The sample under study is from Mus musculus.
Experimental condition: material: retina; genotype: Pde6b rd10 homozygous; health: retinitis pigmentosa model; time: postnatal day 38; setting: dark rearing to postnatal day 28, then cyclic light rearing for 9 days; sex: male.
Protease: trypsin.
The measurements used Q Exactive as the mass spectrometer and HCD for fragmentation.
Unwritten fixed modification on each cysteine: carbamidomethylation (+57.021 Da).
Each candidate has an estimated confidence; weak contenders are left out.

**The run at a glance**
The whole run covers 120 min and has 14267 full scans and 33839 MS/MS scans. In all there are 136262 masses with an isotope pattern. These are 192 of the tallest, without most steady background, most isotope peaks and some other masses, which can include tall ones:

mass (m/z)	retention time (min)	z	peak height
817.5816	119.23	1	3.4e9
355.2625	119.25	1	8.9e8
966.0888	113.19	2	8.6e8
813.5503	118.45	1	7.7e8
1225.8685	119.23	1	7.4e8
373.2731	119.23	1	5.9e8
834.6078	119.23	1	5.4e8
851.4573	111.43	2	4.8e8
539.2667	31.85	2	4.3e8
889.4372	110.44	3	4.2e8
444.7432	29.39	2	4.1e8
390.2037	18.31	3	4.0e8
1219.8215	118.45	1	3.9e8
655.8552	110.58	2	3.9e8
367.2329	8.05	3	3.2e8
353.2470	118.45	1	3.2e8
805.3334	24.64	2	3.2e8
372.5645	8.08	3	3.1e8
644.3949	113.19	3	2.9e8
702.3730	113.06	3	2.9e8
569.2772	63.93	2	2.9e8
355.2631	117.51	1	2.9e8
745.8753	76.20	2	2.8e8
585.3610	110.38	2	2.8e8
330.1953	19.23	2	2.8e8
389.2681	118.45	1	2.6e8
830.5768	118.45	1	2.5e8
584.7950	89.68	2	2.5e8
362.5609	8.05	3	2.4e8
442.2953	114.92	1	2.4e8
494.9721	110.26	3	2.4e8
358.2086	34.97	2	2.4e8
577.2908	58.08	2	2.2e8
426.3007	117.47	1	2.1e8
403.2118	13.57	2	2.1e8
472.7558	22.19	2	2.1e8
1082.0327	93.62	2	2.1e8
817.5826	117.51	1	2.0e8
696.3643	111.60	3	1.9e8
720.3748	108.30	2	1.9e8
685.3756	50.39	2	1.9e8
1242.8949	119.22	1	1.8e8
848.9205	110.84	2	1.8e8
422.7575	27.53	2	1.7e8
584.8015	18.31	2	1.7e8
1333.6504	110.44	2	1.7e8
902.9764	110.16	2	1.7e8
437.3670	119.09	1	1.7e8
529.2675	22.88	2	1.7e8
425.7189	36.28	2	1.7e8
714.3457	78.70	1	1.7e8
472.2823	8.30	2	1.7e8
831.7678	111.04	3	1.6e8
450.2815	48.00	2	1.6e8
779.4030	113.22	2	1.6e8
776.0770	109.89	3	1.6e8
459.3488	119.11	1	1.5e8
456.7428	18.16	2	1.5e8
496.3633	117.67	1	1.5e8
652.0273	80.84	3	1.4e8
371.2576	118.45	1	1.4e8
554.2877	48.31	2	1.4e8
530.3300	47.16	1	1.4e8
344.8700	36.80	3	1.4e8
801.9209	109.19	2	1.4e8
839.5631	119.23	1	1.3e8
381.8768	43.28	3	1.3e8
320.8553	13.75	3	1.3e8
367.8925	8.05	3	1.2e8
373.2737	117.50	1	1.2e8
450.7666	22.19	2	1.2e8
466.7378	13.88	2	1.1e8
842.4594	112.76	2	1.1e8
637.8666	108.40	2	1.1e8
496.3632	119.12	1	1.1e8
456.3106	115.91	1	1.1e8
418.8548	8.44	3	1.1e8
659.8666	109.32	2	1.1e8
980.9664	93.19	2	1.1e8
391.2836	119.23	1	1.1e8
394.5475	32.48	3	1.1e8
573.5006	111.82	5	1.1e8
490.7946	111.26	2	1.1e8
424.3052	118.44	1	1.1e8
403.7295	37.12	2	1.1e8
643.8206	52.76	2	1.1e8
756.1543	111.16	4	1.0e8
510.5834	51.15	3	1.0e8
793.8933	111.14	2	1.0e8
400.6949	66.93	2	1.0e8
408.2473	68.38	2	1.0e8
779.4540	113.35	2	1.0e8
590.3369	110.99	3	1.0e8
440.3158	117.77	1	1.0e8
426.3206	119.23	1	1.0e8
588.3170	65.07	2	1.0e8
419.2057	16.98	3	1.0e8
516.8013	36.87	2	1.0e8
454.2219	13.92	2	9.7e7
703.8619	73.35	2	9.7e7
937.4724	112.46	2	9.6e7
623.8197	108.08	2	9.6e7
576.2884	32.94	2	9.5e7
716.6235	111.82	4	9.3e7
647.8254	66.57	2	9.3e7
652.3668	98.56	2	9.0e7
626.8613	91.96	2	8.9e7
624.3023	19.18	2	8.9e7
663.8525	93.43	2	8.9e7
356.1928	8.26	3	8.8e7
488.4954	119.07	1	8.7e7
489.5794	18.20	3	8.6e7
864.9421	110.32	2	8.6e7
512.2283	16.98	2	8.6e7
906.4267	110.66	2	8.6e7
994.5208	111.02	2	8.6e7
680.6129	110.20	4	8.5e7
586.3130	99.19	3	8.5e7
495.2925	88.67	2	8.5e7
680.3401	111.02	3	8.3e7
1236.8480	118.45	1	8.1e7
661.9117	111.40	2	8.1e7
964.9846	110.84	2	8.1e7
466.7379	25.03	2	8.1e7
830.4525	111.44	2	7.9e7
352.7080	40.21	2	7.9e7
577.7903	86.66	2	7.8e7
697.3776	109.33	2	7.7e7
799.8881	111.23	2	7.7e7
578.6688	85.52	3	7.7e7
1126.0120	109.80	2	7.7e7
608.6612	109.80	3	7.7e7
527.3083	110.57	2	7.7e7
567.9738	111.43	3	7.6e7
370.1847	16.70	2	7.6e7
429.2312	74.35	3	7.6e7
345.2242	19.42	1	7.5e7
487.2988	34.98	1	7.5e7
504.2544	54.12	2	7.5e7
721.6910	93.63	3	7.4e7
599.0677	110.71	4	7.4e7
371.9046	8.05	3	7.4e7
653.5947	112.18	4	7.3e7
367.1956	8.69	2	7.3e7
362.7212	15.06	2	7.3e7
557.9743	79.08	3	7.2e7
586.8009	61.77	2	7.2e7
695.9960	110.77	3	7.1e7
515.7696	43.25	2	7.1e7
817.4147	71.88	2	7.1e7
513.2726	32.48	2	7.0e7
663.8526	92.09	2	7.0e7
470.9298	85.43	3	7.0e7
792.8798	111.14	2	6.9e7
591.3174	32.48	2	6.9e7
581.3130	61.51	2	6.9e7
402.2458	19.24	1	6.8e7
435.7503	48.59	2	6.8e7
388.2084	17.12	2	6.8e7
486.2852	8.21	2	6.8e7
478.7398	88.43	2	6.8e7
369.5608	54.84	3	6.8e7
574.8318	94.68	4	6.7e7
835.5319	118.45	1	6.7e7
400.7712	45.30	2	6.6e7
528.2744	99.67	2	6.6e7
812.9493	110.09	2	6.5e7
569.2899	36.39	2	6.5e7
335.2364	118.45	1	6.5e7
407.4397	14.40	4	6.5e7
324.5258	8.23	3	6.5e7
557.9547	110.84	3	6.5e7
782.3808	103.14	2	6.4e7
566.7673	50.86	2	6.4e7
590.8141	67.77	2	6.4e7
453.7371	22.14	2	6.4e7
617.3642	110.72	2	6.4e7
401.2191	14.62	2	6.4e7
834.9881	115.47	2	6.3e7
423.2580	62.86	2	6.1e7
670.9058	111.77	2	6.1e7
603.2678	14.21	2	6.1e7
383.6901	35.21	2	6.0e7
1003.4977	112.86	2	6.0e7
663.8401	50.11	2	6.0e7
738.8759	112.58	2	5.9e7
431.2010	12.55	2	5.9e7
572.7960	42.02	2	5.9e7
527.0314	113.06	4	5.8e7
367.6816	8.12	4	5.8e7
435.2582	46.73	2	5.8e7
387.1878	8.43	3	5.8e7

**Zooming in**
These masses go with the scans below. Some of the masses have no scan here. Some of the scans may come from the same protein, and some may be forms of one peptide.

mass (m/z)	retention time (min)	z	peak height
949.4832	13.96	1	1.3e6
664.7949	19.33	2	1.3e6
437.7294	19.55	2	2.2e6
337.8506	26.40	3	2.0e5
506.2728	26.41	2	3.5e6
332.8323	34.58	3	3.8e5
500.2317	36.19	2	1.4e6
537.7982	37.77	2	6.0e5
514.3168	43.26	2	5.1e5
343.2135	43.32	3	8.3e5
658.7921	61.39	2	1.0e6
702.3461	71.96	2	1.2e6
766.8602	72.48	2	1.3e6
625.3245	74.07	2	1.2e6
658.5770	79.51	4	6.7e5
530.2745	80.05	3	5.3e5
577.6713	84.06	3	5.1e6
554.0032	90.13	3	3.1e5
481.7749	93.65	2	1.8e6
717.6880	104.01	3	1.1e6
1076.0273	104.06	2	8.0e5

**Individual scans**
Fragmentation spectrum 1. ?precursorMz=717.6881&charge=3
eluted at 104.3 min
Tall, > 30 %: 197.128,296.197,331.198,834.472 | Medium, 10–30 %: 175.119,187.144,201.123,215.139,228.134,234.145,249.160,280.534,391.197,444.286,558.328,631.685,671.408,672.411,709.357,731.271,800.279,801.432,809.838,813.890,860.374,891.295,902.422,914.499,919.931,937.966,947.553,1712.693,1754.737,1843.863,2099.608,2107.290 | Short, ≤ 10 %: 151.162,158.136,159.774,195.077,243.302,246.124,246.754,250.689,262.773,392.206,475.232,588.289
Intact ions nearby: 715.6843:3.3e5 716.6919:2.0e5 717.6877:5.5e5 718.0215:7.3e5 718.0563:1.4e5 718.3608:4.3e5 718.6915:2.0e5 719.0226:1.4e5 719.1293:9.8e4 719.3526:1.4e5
Putative peptide: LTVPDDM[Oxidation]AANCIYLNIPSK (confidence 90%)
Marked peaks: 234.145 y2, 331.198 y3, 444.286 y4, 558.328 y5, 671.408 y6, 834.472 y7, 947.553 y8, 215.139 b2, 197.128 b2-H2O, 296.197 b3-H2O, 187.144 a2, 201.123 int TV, 228.134 int LN, 391.197 int YLN

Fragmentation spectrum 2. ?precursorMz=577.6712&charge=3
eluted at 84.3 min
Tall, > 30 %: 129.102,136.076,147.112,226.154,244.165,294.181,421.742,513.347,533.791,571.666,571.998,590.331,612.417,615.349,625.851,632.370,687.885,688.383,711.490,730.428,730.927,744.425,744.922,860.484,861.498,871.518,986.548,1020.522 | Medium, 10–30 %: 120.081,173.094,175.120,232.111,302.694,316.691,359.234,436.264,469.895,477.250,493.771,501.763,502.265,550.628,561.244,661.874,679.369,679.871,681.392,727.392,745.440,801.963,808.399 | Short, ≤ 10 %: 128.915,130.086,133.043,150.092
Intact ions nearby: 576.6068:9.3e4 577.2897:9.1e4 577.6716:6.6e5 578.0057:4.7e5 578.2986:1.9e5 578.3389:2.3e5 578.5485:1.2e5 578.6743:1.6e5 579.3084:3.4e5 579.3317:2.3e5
Putative peptide: unidentified

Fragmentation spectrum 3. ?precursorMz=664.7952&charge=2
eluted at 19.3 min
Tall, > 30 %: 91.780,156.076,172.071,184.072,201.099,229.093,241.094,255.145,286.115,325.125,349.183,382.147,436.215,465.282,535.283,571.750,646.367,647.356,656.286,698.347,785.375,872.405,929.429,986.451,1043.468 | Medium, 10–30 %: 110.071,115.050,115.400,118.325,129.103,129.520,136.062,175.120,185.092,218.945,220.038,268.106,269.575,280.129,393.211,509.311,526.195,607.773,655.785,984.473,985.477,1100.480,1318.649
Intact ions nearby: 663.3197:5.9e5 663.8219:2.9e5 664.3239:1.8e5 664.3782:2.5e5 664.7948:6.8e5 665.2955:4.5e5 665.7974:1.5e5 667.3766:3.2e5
Putative peptide: GGGGGGGGSSYVSSSR (confidence 99%)
Marked peaks: 175.120 y1, 349.183 y3, 436.215 y4, 535.283 y5, 698.347 y6, 785.375 y7, 872.405 y8, 929.429 y9, 986.451 y10, 1043.468 y11, 607.773 y14 2+, 115.050 b2, 172.071 b3, 229.093 b4, 286.115 b5, 268.106 b5-H2O, 325.125 b6-H2O, 382.147 b7-H2O, 526.195 b9-H2O, 201.099 a4, 655.785 precursor-H2O 2+, 656.286 precursor-NH3 2+

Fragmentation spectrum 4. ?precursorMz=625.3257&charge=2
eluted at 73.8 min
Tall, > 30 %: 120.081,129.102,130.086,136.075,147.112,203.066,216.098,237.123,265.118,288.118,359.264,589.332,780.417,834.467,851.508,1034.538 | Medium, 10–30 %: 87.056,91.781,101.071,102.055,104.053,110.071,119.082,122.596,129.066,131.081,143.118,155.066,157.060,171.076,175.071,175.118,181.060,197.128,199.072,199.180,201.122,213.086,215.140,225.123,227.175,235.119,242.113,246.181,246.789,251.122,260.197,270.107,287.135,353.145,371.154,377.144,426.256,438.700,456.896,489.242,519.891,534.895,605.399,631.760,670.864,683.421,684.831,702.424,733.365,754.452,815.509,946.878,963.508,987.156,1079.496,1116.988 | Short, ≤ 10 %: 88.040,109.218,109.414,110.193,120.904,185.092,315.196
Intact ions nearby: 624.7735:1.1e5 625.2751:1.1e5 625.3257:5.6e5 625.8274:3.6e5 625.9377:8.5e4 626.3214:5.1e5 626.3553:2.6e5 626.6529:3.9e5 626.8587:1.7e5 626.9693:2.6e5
Putative peptide: TNAENDFVVLK (confidence 99%)
Marked peaks: 147.112 y1, 260.197 y2, 359.264 y3, 605.399 y5, 834.467 y7, 963.508 y8, 1034.538 y9, 216.098 b2, 287.135 b3, 129.102 y1-H2O, 130.086 y1-NH3, 702.424 y6-H2O, 199.072 b2-NH3, 270.107 b3-NH3, 377.144 int NDF, 87.056 immonium N, 88.040 immonium D, 102.055 immonium E, 120.081 immonium F

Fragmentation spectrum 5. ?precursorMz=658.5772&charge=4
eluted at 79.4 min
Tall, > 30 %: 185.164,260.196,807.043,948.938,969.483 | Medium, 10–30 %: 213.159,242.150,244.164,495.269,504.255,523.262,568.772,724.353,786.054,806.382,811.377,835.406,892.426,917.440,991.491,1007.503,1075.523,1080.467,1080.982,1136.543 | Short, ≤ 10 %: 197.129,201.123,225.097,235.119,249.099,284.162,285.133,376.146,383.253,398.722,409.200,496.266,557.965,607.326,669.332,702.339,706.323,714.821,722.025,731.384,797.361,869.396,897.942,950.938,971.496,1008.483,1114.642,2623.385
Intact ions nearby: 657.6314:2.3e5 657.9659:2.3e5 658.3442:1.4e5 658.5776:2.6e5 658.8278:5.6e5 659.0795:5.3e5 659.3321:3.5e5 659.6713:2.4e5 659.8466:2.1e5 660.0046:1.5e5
Putative peptide: LVSGIQHPGSAGVYETTQHFM[Oxidation]DIK (confidence 90%)
Marked peaks: 260.196 y2, 669.332 y5, 806.382 y6, 1136.543 y9, 568.772 y9 2+, 714.821 y11 2+, 948.938 y17 2+, 807.043 y22 3+, 213.159 b2, 504.255 y4-H2O, 971.496 y8-CH4SO, 185.164 a2, 235.119 int HP, 242.150 int IQ, 285.133 int HF

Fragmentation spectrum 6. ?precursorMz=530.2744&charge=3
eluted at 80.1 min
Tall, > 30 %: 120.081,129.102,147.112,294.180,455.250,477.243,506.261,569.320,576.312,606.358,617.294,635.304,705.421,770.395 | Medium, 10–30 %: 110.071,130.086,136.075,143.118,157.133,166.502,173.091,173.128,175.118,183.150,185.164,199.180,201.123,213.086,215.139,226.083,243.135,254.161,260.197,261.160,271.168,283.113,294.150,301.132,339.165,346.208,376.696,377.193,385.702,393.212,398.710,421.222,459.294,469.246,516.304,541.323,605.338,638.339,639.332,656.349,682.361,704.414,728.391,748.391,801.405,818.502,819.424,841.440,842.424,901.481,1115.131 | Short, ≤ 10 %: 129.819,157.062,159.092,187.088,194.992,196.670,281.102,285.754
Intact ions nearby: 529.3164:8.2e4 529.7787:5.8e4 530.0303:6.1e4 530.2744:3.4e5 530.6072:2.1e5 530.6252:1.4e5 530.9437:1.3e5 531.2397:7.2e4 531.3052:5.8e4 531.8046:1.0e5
Putative peptide: PRPAFSNALEPDFK (confidence 99%)
Marked peaks: 147.112 y1, 294.180 y2, 506.261 y4, 635.304 y5, 748.391 y6, 819.424 y7, 254.161 b2, 569.320 b5, 656.349 b6, 770.395 b7, 385.702 b7 2+, 841.440 b8, 421.222 b8 2+, 129.102 y1-H2O, 130.086 y1-NH3, 617.294 y5-H2O, 801.405 y7-H2O, 638.339 b6-H2O, 639.332 b6-NH3, 376.696 b7-H2O 2+, 377.193 b7-NH3 2+, 469.246 b9-NH3 2+, 541.323 a5, 213.086 int PD, 215.139 int LE-CO, 243.135 int LE, 120.081 immonium F

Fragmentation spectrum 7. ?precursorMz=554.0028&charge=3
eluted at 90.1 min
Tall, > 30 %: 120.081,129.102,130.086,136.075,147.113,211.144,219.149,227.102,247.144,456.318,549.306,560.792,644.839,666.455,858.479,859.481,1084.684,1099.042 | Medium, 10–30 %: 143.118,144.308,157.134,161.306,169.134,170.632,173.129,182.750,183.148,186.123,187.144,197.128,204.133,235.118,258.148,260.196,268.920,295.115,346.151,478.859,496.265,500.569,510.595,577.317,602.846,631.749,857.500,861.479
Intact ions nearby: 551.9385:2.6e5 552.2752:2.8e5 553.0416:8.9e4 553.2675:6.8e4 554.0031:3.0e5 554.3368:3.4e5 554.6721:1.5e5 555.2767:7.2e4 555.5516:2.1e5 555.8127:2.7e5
Putative peptide: HPELVPLAHPLPVLK (confidence 99%)
Marked peaks: 147.113 y1, 260.196 y2, 456.318 y4, 666.455 y6, 1084.684 y10, 235.118 b2, 857.500 b8, 602.846 b11 2+, 129.102 y1-H2O, 130.086 y1-NH3, 346.151 b3-H2O

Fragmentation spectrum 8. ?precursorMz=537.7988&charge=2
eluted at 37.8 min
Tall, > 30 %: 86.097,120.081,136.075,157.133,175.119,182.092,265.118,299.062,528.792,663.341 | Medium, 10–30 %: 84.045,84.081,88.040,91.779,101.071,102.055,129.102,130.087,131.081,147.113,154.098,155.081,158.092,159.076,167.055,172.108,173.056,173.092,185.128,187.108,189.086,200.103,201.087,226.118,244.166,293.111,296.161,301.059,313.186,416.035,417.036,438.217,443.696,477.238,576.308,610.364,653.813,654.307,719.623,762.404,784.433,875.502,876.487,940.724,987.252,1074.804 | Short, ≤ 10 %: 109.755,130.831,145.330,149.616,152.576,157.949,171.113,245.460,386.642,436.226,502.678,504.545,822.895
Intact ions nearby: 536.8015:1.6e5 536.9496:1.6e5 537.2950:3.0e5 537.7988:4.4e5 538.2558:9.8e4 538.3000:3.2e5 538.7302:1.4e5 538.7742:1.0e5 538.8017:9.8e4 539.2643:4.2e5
Putative peptide: QALVSVSQSR (confidence 99%)
Marked peaks: 175.119 y1, 477.238 y4, 576.308 y5, 663.341 y6, 762.404 y7, 875.502 y8, 200.103 b2, 313.186 b3, 158.092 y1-NH3, 182.092 b2-H2O, 296.161 b3-NH3, 101.071 a1, 172.108 a2, 528.792 precursor-H2O 2+, 84.045 immonium Q-NH3, 86.097 immonium L/I

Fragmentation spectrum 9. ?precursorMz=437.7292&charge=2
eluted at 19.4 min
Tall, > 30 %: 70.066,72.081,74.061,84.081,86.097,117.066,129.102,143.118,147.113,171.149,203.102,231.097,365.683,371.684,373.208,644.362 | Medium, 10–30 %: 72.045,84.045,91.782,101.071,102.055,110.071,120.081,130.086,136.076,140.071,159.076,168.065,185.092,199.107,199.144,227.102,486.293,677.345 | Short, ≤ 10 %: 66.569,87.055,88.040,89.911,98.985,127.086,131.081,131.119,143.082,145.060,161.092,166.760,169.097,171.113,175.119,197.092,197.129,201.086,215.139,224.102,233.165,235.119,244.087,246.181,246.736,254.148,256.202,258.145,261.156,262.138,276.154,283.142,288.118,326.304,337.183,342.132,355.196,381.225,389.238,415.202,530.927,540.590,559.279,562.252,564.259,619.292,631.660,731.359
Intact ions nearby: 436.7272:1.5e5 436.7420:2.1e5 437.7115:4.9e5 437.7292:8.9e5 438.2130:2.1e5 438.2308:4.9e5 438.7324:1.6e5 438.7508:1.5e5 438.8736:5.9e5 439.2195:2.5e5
Putative peptide: TEGTLPEK (confidence 99%)
Marked peaks: 147.113 y1, 276.154 y2, 373.208 y3, 486.293 y4, 644.362 y6, 231.097 b2, 288.118 b3, 129.102 y1-H2O, 130.086 y1-NH3, 258.145 y2-H2O, 355.196 y3-H2O, 74.061 a1, 203.102 a2, 131.081 int GT-CO, 159.076 int GT, 197.129 int TL-H2O, 199.107 int PE-CO, 215.139 int TL, 227.102 int PE, 70.066 immonium P, 84.045 immonium E-H2O, 84.081 immonium K-NH3, 86.097 immonium L/I, 102.055 immonium E

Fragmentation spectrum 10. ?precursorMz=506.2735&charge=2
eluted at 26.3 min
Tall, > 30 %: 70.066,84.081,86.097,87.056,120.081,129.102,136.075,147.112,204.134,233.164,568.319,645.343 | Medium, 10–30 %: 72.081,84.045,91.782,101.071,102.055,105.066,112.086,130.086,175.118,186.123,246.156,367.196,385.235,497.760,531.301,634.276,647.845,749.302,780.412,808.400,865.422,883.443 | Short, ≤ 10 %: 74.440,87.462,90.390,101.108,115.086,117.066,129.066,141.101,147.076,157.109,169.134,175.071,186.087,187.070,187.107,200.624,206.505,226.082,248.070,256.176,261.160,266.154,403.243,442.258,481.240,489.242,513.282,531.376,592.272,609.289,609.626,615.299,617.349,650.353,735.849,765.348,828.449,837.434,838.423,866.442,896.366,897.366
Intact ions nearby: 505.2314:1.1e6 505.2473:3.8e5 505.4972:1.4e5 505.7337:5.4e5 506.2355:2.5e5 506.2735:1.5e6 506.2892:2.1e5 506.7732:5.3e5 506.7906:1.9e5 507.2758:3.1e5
Putative peptide: RVFQNYGK (confidence 99%)
Marked peaks: 147.112 y1, 204.134 y2, 367.196 y3, 481.240 y4, 609.289 y5, 256.176 b2, 403.243 b3, 531.301 b4, 266.154 b4 2+, 645.343 b5, 808.400 b6, 865.422 b7, 129.102 y1-H2O, 130.086 y1-NH3, 186.123 y2-H2O, 187.107 y2-NH3, 592.272 y5-NH3, 385.235 b3-H2O, 617.349 a5, 780.412 a6, 837.434 a7, 497.760 precursor-NH3 2+, 489.242 int VFQN, 72.081 immonium V, 84.045 immonium Q-NH3, 84.081 immonium K-NH3, 87.056 immonium N, 101.071 immonium Q, 101.108 immonium K, 112.086 immonium R-NH3, 120.081 immonium F, 136.075 immonium Y

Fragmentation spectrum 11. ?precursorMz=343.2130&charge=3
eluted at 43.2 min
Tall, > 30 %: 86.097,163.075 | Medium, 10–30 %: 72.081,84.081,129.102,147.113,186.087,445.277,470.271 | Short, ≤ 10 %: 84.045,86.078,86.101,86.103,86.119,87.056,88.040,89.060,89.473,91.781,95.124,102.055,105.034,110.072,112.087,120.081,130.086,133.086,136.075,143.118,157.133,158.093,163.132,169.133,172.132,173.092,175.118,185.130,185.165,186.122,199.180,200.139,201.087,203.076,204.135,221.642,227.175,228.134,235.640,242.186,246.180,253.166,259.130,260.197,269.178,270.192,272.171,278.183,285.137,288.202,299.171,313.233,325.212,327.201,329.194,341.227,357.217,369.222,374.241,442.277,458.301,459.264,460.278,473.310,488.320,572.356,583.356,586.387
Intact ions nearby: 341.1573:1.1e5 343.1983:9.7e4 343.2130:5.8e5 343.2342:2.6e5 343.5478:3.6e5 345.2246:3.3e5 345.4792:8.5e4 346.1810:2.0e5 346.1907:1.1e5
Putative peptide: LRAEIANIK (confidence 99%)
Marked peaks: 147.113 y1, 260.197 y2, 374.241 y3, 445.277 y4, 270.192 b2, 341.227 b3, 470.271 b4, 235.640 b4 2+, 583.356 b5, 129.102 y1-H2O, 130.086 y1-NH3, 242.186 y2-H2O, 357.217 y3-NH3, 253.166 b2-NH3, 313.233 a3, 442.277 a4, 157.133 int IA-CO, 158.093 int AN-CO, 173.092 int AE-CO, 185.130 int IA, 186.087 int AN, 200.139 int NI-CO, 201.087 int AE, 228.134 int NI, 299.171 int IAN, 84.045 immonium E-H2O, 84.081 immonium K-NH3, 86.097 immonium L/I, 87.056 immonium N, 102.055 immonium E, 112.087 immonium R-NH3

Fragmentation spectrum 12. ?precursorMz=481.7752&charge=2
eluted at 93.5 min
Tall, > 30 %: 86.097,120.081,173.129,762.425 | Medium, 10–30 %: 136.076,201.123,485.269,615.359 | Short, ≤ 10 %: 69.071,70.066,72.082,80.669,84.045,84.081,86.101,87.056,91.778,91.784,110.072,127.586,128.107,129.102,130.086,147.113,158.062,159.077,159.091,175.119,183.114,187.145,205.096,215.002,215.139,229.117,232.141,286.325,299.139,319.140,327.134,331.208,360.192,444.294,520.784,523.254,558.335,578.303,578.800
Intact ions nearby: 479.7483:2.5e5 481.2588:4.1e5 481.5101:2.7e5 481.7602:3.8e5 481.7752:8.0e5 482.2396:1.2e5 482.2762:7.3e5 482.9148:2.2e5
Putative peptide: SIFGNLVGR (confidence 99%)
Marked peaks: 175.119 y1, 232.141 y2, 331.208 y3, 444.294 y4, 558.335 y5, 615.359 y6, 762.425 y7, 201.123 b2, 183.114 b2-H2O, 173.129 a2, 205.096 int FG, 319.140 int FGN, 72.082 immonium V, 86.097 immonium L/I, 87.056 immonium N, 120.081 immonium F

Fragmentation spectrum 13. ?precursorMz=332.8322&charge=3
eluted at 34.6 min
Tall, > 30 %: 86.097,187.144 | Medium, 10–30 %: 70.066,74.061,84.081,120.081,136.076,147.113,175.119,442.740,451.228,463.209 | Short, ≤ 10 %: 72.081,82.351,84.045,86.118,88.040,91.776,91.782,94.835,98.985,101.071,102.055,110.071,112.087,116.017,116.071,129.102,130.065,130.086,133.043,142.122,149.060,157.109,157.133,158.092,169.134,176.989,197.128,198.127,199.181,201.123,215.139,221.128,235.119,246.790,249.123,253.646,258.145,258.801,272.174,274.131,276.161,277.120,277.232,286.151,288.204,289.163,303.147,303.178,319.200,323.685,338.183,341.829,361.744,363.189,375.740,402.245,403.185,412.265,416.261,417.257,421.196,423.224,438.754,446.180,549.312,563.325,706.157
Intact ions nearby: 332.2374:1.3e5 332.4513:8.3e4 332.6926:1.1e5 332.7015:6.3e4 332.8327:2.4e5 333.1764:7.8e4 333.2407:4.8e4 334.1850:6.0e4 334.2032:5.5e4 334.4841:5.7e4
Putative peptide: unassigned

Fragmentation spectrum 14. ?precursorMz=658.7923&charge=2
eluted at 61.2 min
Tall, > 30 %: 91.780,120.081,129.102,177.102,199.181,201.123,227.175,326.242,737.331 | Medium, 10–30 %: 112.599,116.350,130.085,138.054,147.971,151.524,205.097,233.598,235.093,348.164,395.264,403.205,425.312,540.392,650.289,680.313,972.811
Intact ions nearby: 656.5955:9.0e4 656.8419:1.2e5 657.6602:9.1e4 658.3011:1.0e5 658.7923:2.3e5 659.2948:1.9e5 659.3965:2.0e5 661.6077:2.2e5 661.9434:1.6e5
Putative peptide: GFGGGGFGGGYGGGGR (confidence 90%)
Marked peaks: 403.205 y5, 680.313 y8, 737.331 y9, 205.097 b2, 177.102 a2, 650.289 precursor-NH3 2+, 120.081 immonium F

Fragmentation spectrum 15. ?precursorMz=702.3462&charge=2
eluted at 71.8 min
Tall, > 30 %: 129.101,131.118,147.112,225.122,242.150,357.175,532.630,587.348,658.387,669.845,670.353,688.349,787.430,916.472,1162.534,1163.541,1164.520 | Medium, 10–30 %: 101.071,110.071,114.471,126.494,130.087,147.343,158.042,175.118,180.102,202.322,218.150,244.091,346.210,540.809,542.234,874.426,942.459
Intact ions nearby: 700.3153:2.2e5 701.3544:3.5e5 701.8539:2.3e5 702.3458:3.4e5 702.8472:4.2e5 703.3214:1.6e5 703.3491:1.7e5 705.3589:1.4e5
Putative peptide: LQDMEEALQQAK (confidence 99%)
Marked peaks: 147.112 y1, 218.150 y2, 346.210 y3, 587.348 y5, 658.387 y6, 787.430 y7, 916.472 y8, 1162.534 y10, 242.150 b2, 357.175 b3, 129.101 y1-H2O, 130.087 y1-NH3, 225.122 b2-NH3, 244.091 int QD, 101.071 immonium Q, 1163.541 y10 13C

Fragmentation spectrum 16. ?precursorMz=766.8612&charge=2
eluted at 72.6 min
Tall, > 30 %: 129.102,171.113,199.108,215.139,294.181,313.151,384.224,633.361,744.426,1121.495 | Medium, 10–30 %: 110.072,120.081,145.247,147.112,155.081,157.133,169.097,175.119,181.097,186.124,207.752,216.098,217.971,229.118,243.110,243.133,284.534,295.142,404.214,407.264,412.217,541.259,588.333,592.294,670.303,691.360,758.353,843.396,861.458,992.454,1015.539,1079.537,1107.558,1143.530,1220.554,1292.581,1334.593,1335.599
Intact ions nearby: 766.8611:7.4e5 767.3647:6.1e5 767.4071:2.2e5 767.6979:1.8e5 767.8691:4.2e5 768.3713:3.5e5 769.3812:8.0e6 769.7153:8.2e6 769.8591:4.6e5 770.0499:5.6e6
Putative peptide: PTNVEEDDPELFK (confidence 99%)
Marked peaks: 147.112 y1, 294.181 y2, 407.264 y3, 633.361 y5, 992.454 y8, 1121.495 y9, 1220.554 y10, 199.108 b2, 313.151 b3, 412.217 b4, 541.259 b5, 670.303 b6, 129.102 y1-H2O, 181.097 b2-H2O, 295.142 b3-H2O, 171.113 a2, 384.224 a4, 215.139 int EL-CO, 216.098 int TN, 229.118 int VE, 243.133 int EL, 120.081 immonium F

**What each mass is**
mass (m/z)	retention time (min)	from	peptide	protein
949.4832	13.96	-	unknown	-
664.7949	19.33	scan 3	GGGGGGGGSSYVSSSR	Krt77 (or a close relative), a contaminant
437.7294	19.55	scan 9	TEGTLPEK	Slc6a11
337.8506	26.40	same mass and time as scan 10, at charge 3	RVFQNYGK	Anxa1
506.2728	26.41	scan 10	RVFQNYGK	Anxa1
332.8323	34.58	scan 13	unknown	-
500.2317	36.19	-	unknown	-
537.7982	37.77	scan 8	QALVSVSQSR	Krt77 (or a close relative), a contaminant
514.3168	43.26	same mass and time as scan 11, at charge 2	LRAEIANIK	Krt77 (or a close relative), a contaminant
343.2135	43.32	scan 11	LRAEIANIK	Krt77 (or a close relative), a contaminant
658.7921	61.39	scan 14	GFGGGGFGGGYGGGGR	Krt77 (or a close relative), a contaminant
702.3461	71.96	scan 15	LQDMEEALQQAK	Krt77 (or a close relative), a contaminant
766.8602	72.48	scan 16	PTNVEEDDPELFK	Dnajc8
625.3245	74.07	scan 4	TNAENDFVVLK	Krt77 (or a close relative), a contaminant
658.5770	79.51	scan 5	LVSGIQHPGSAGVYETTQHFM[Oxidation]DIK	Lman1
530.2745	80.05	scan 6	PRPAFSNALEPDFK	Dag1
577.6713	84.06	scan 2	unknown	-
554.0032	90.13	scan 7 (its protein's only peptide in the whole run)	HPELVPLAHPLPVLK	Lactbl1 (rests on one peptide)
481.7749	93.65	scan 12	SIFGNLVGR	Krt77 (or a close relative), a contaminant
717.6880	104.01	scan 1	LTVPDDM[Oxidation]AANCIYLNIPSK	Ddah1
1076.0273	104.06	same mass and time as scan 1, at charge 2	LTVPDDM[Oxidation]AANCIYLNIPSK	Ddah1

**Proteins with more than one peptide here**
- Scans 3, 4, 8, 11, 12, 14 and 15: 7 peptides of Keratin, type II cytoskeletal 1b (Krt77, Q6IFZ6), a common contaminant. These scans cover residues 32-41, 64-72, 100-115, 265-275, 395-403, 431-442 and 527-542 of its 572 residues.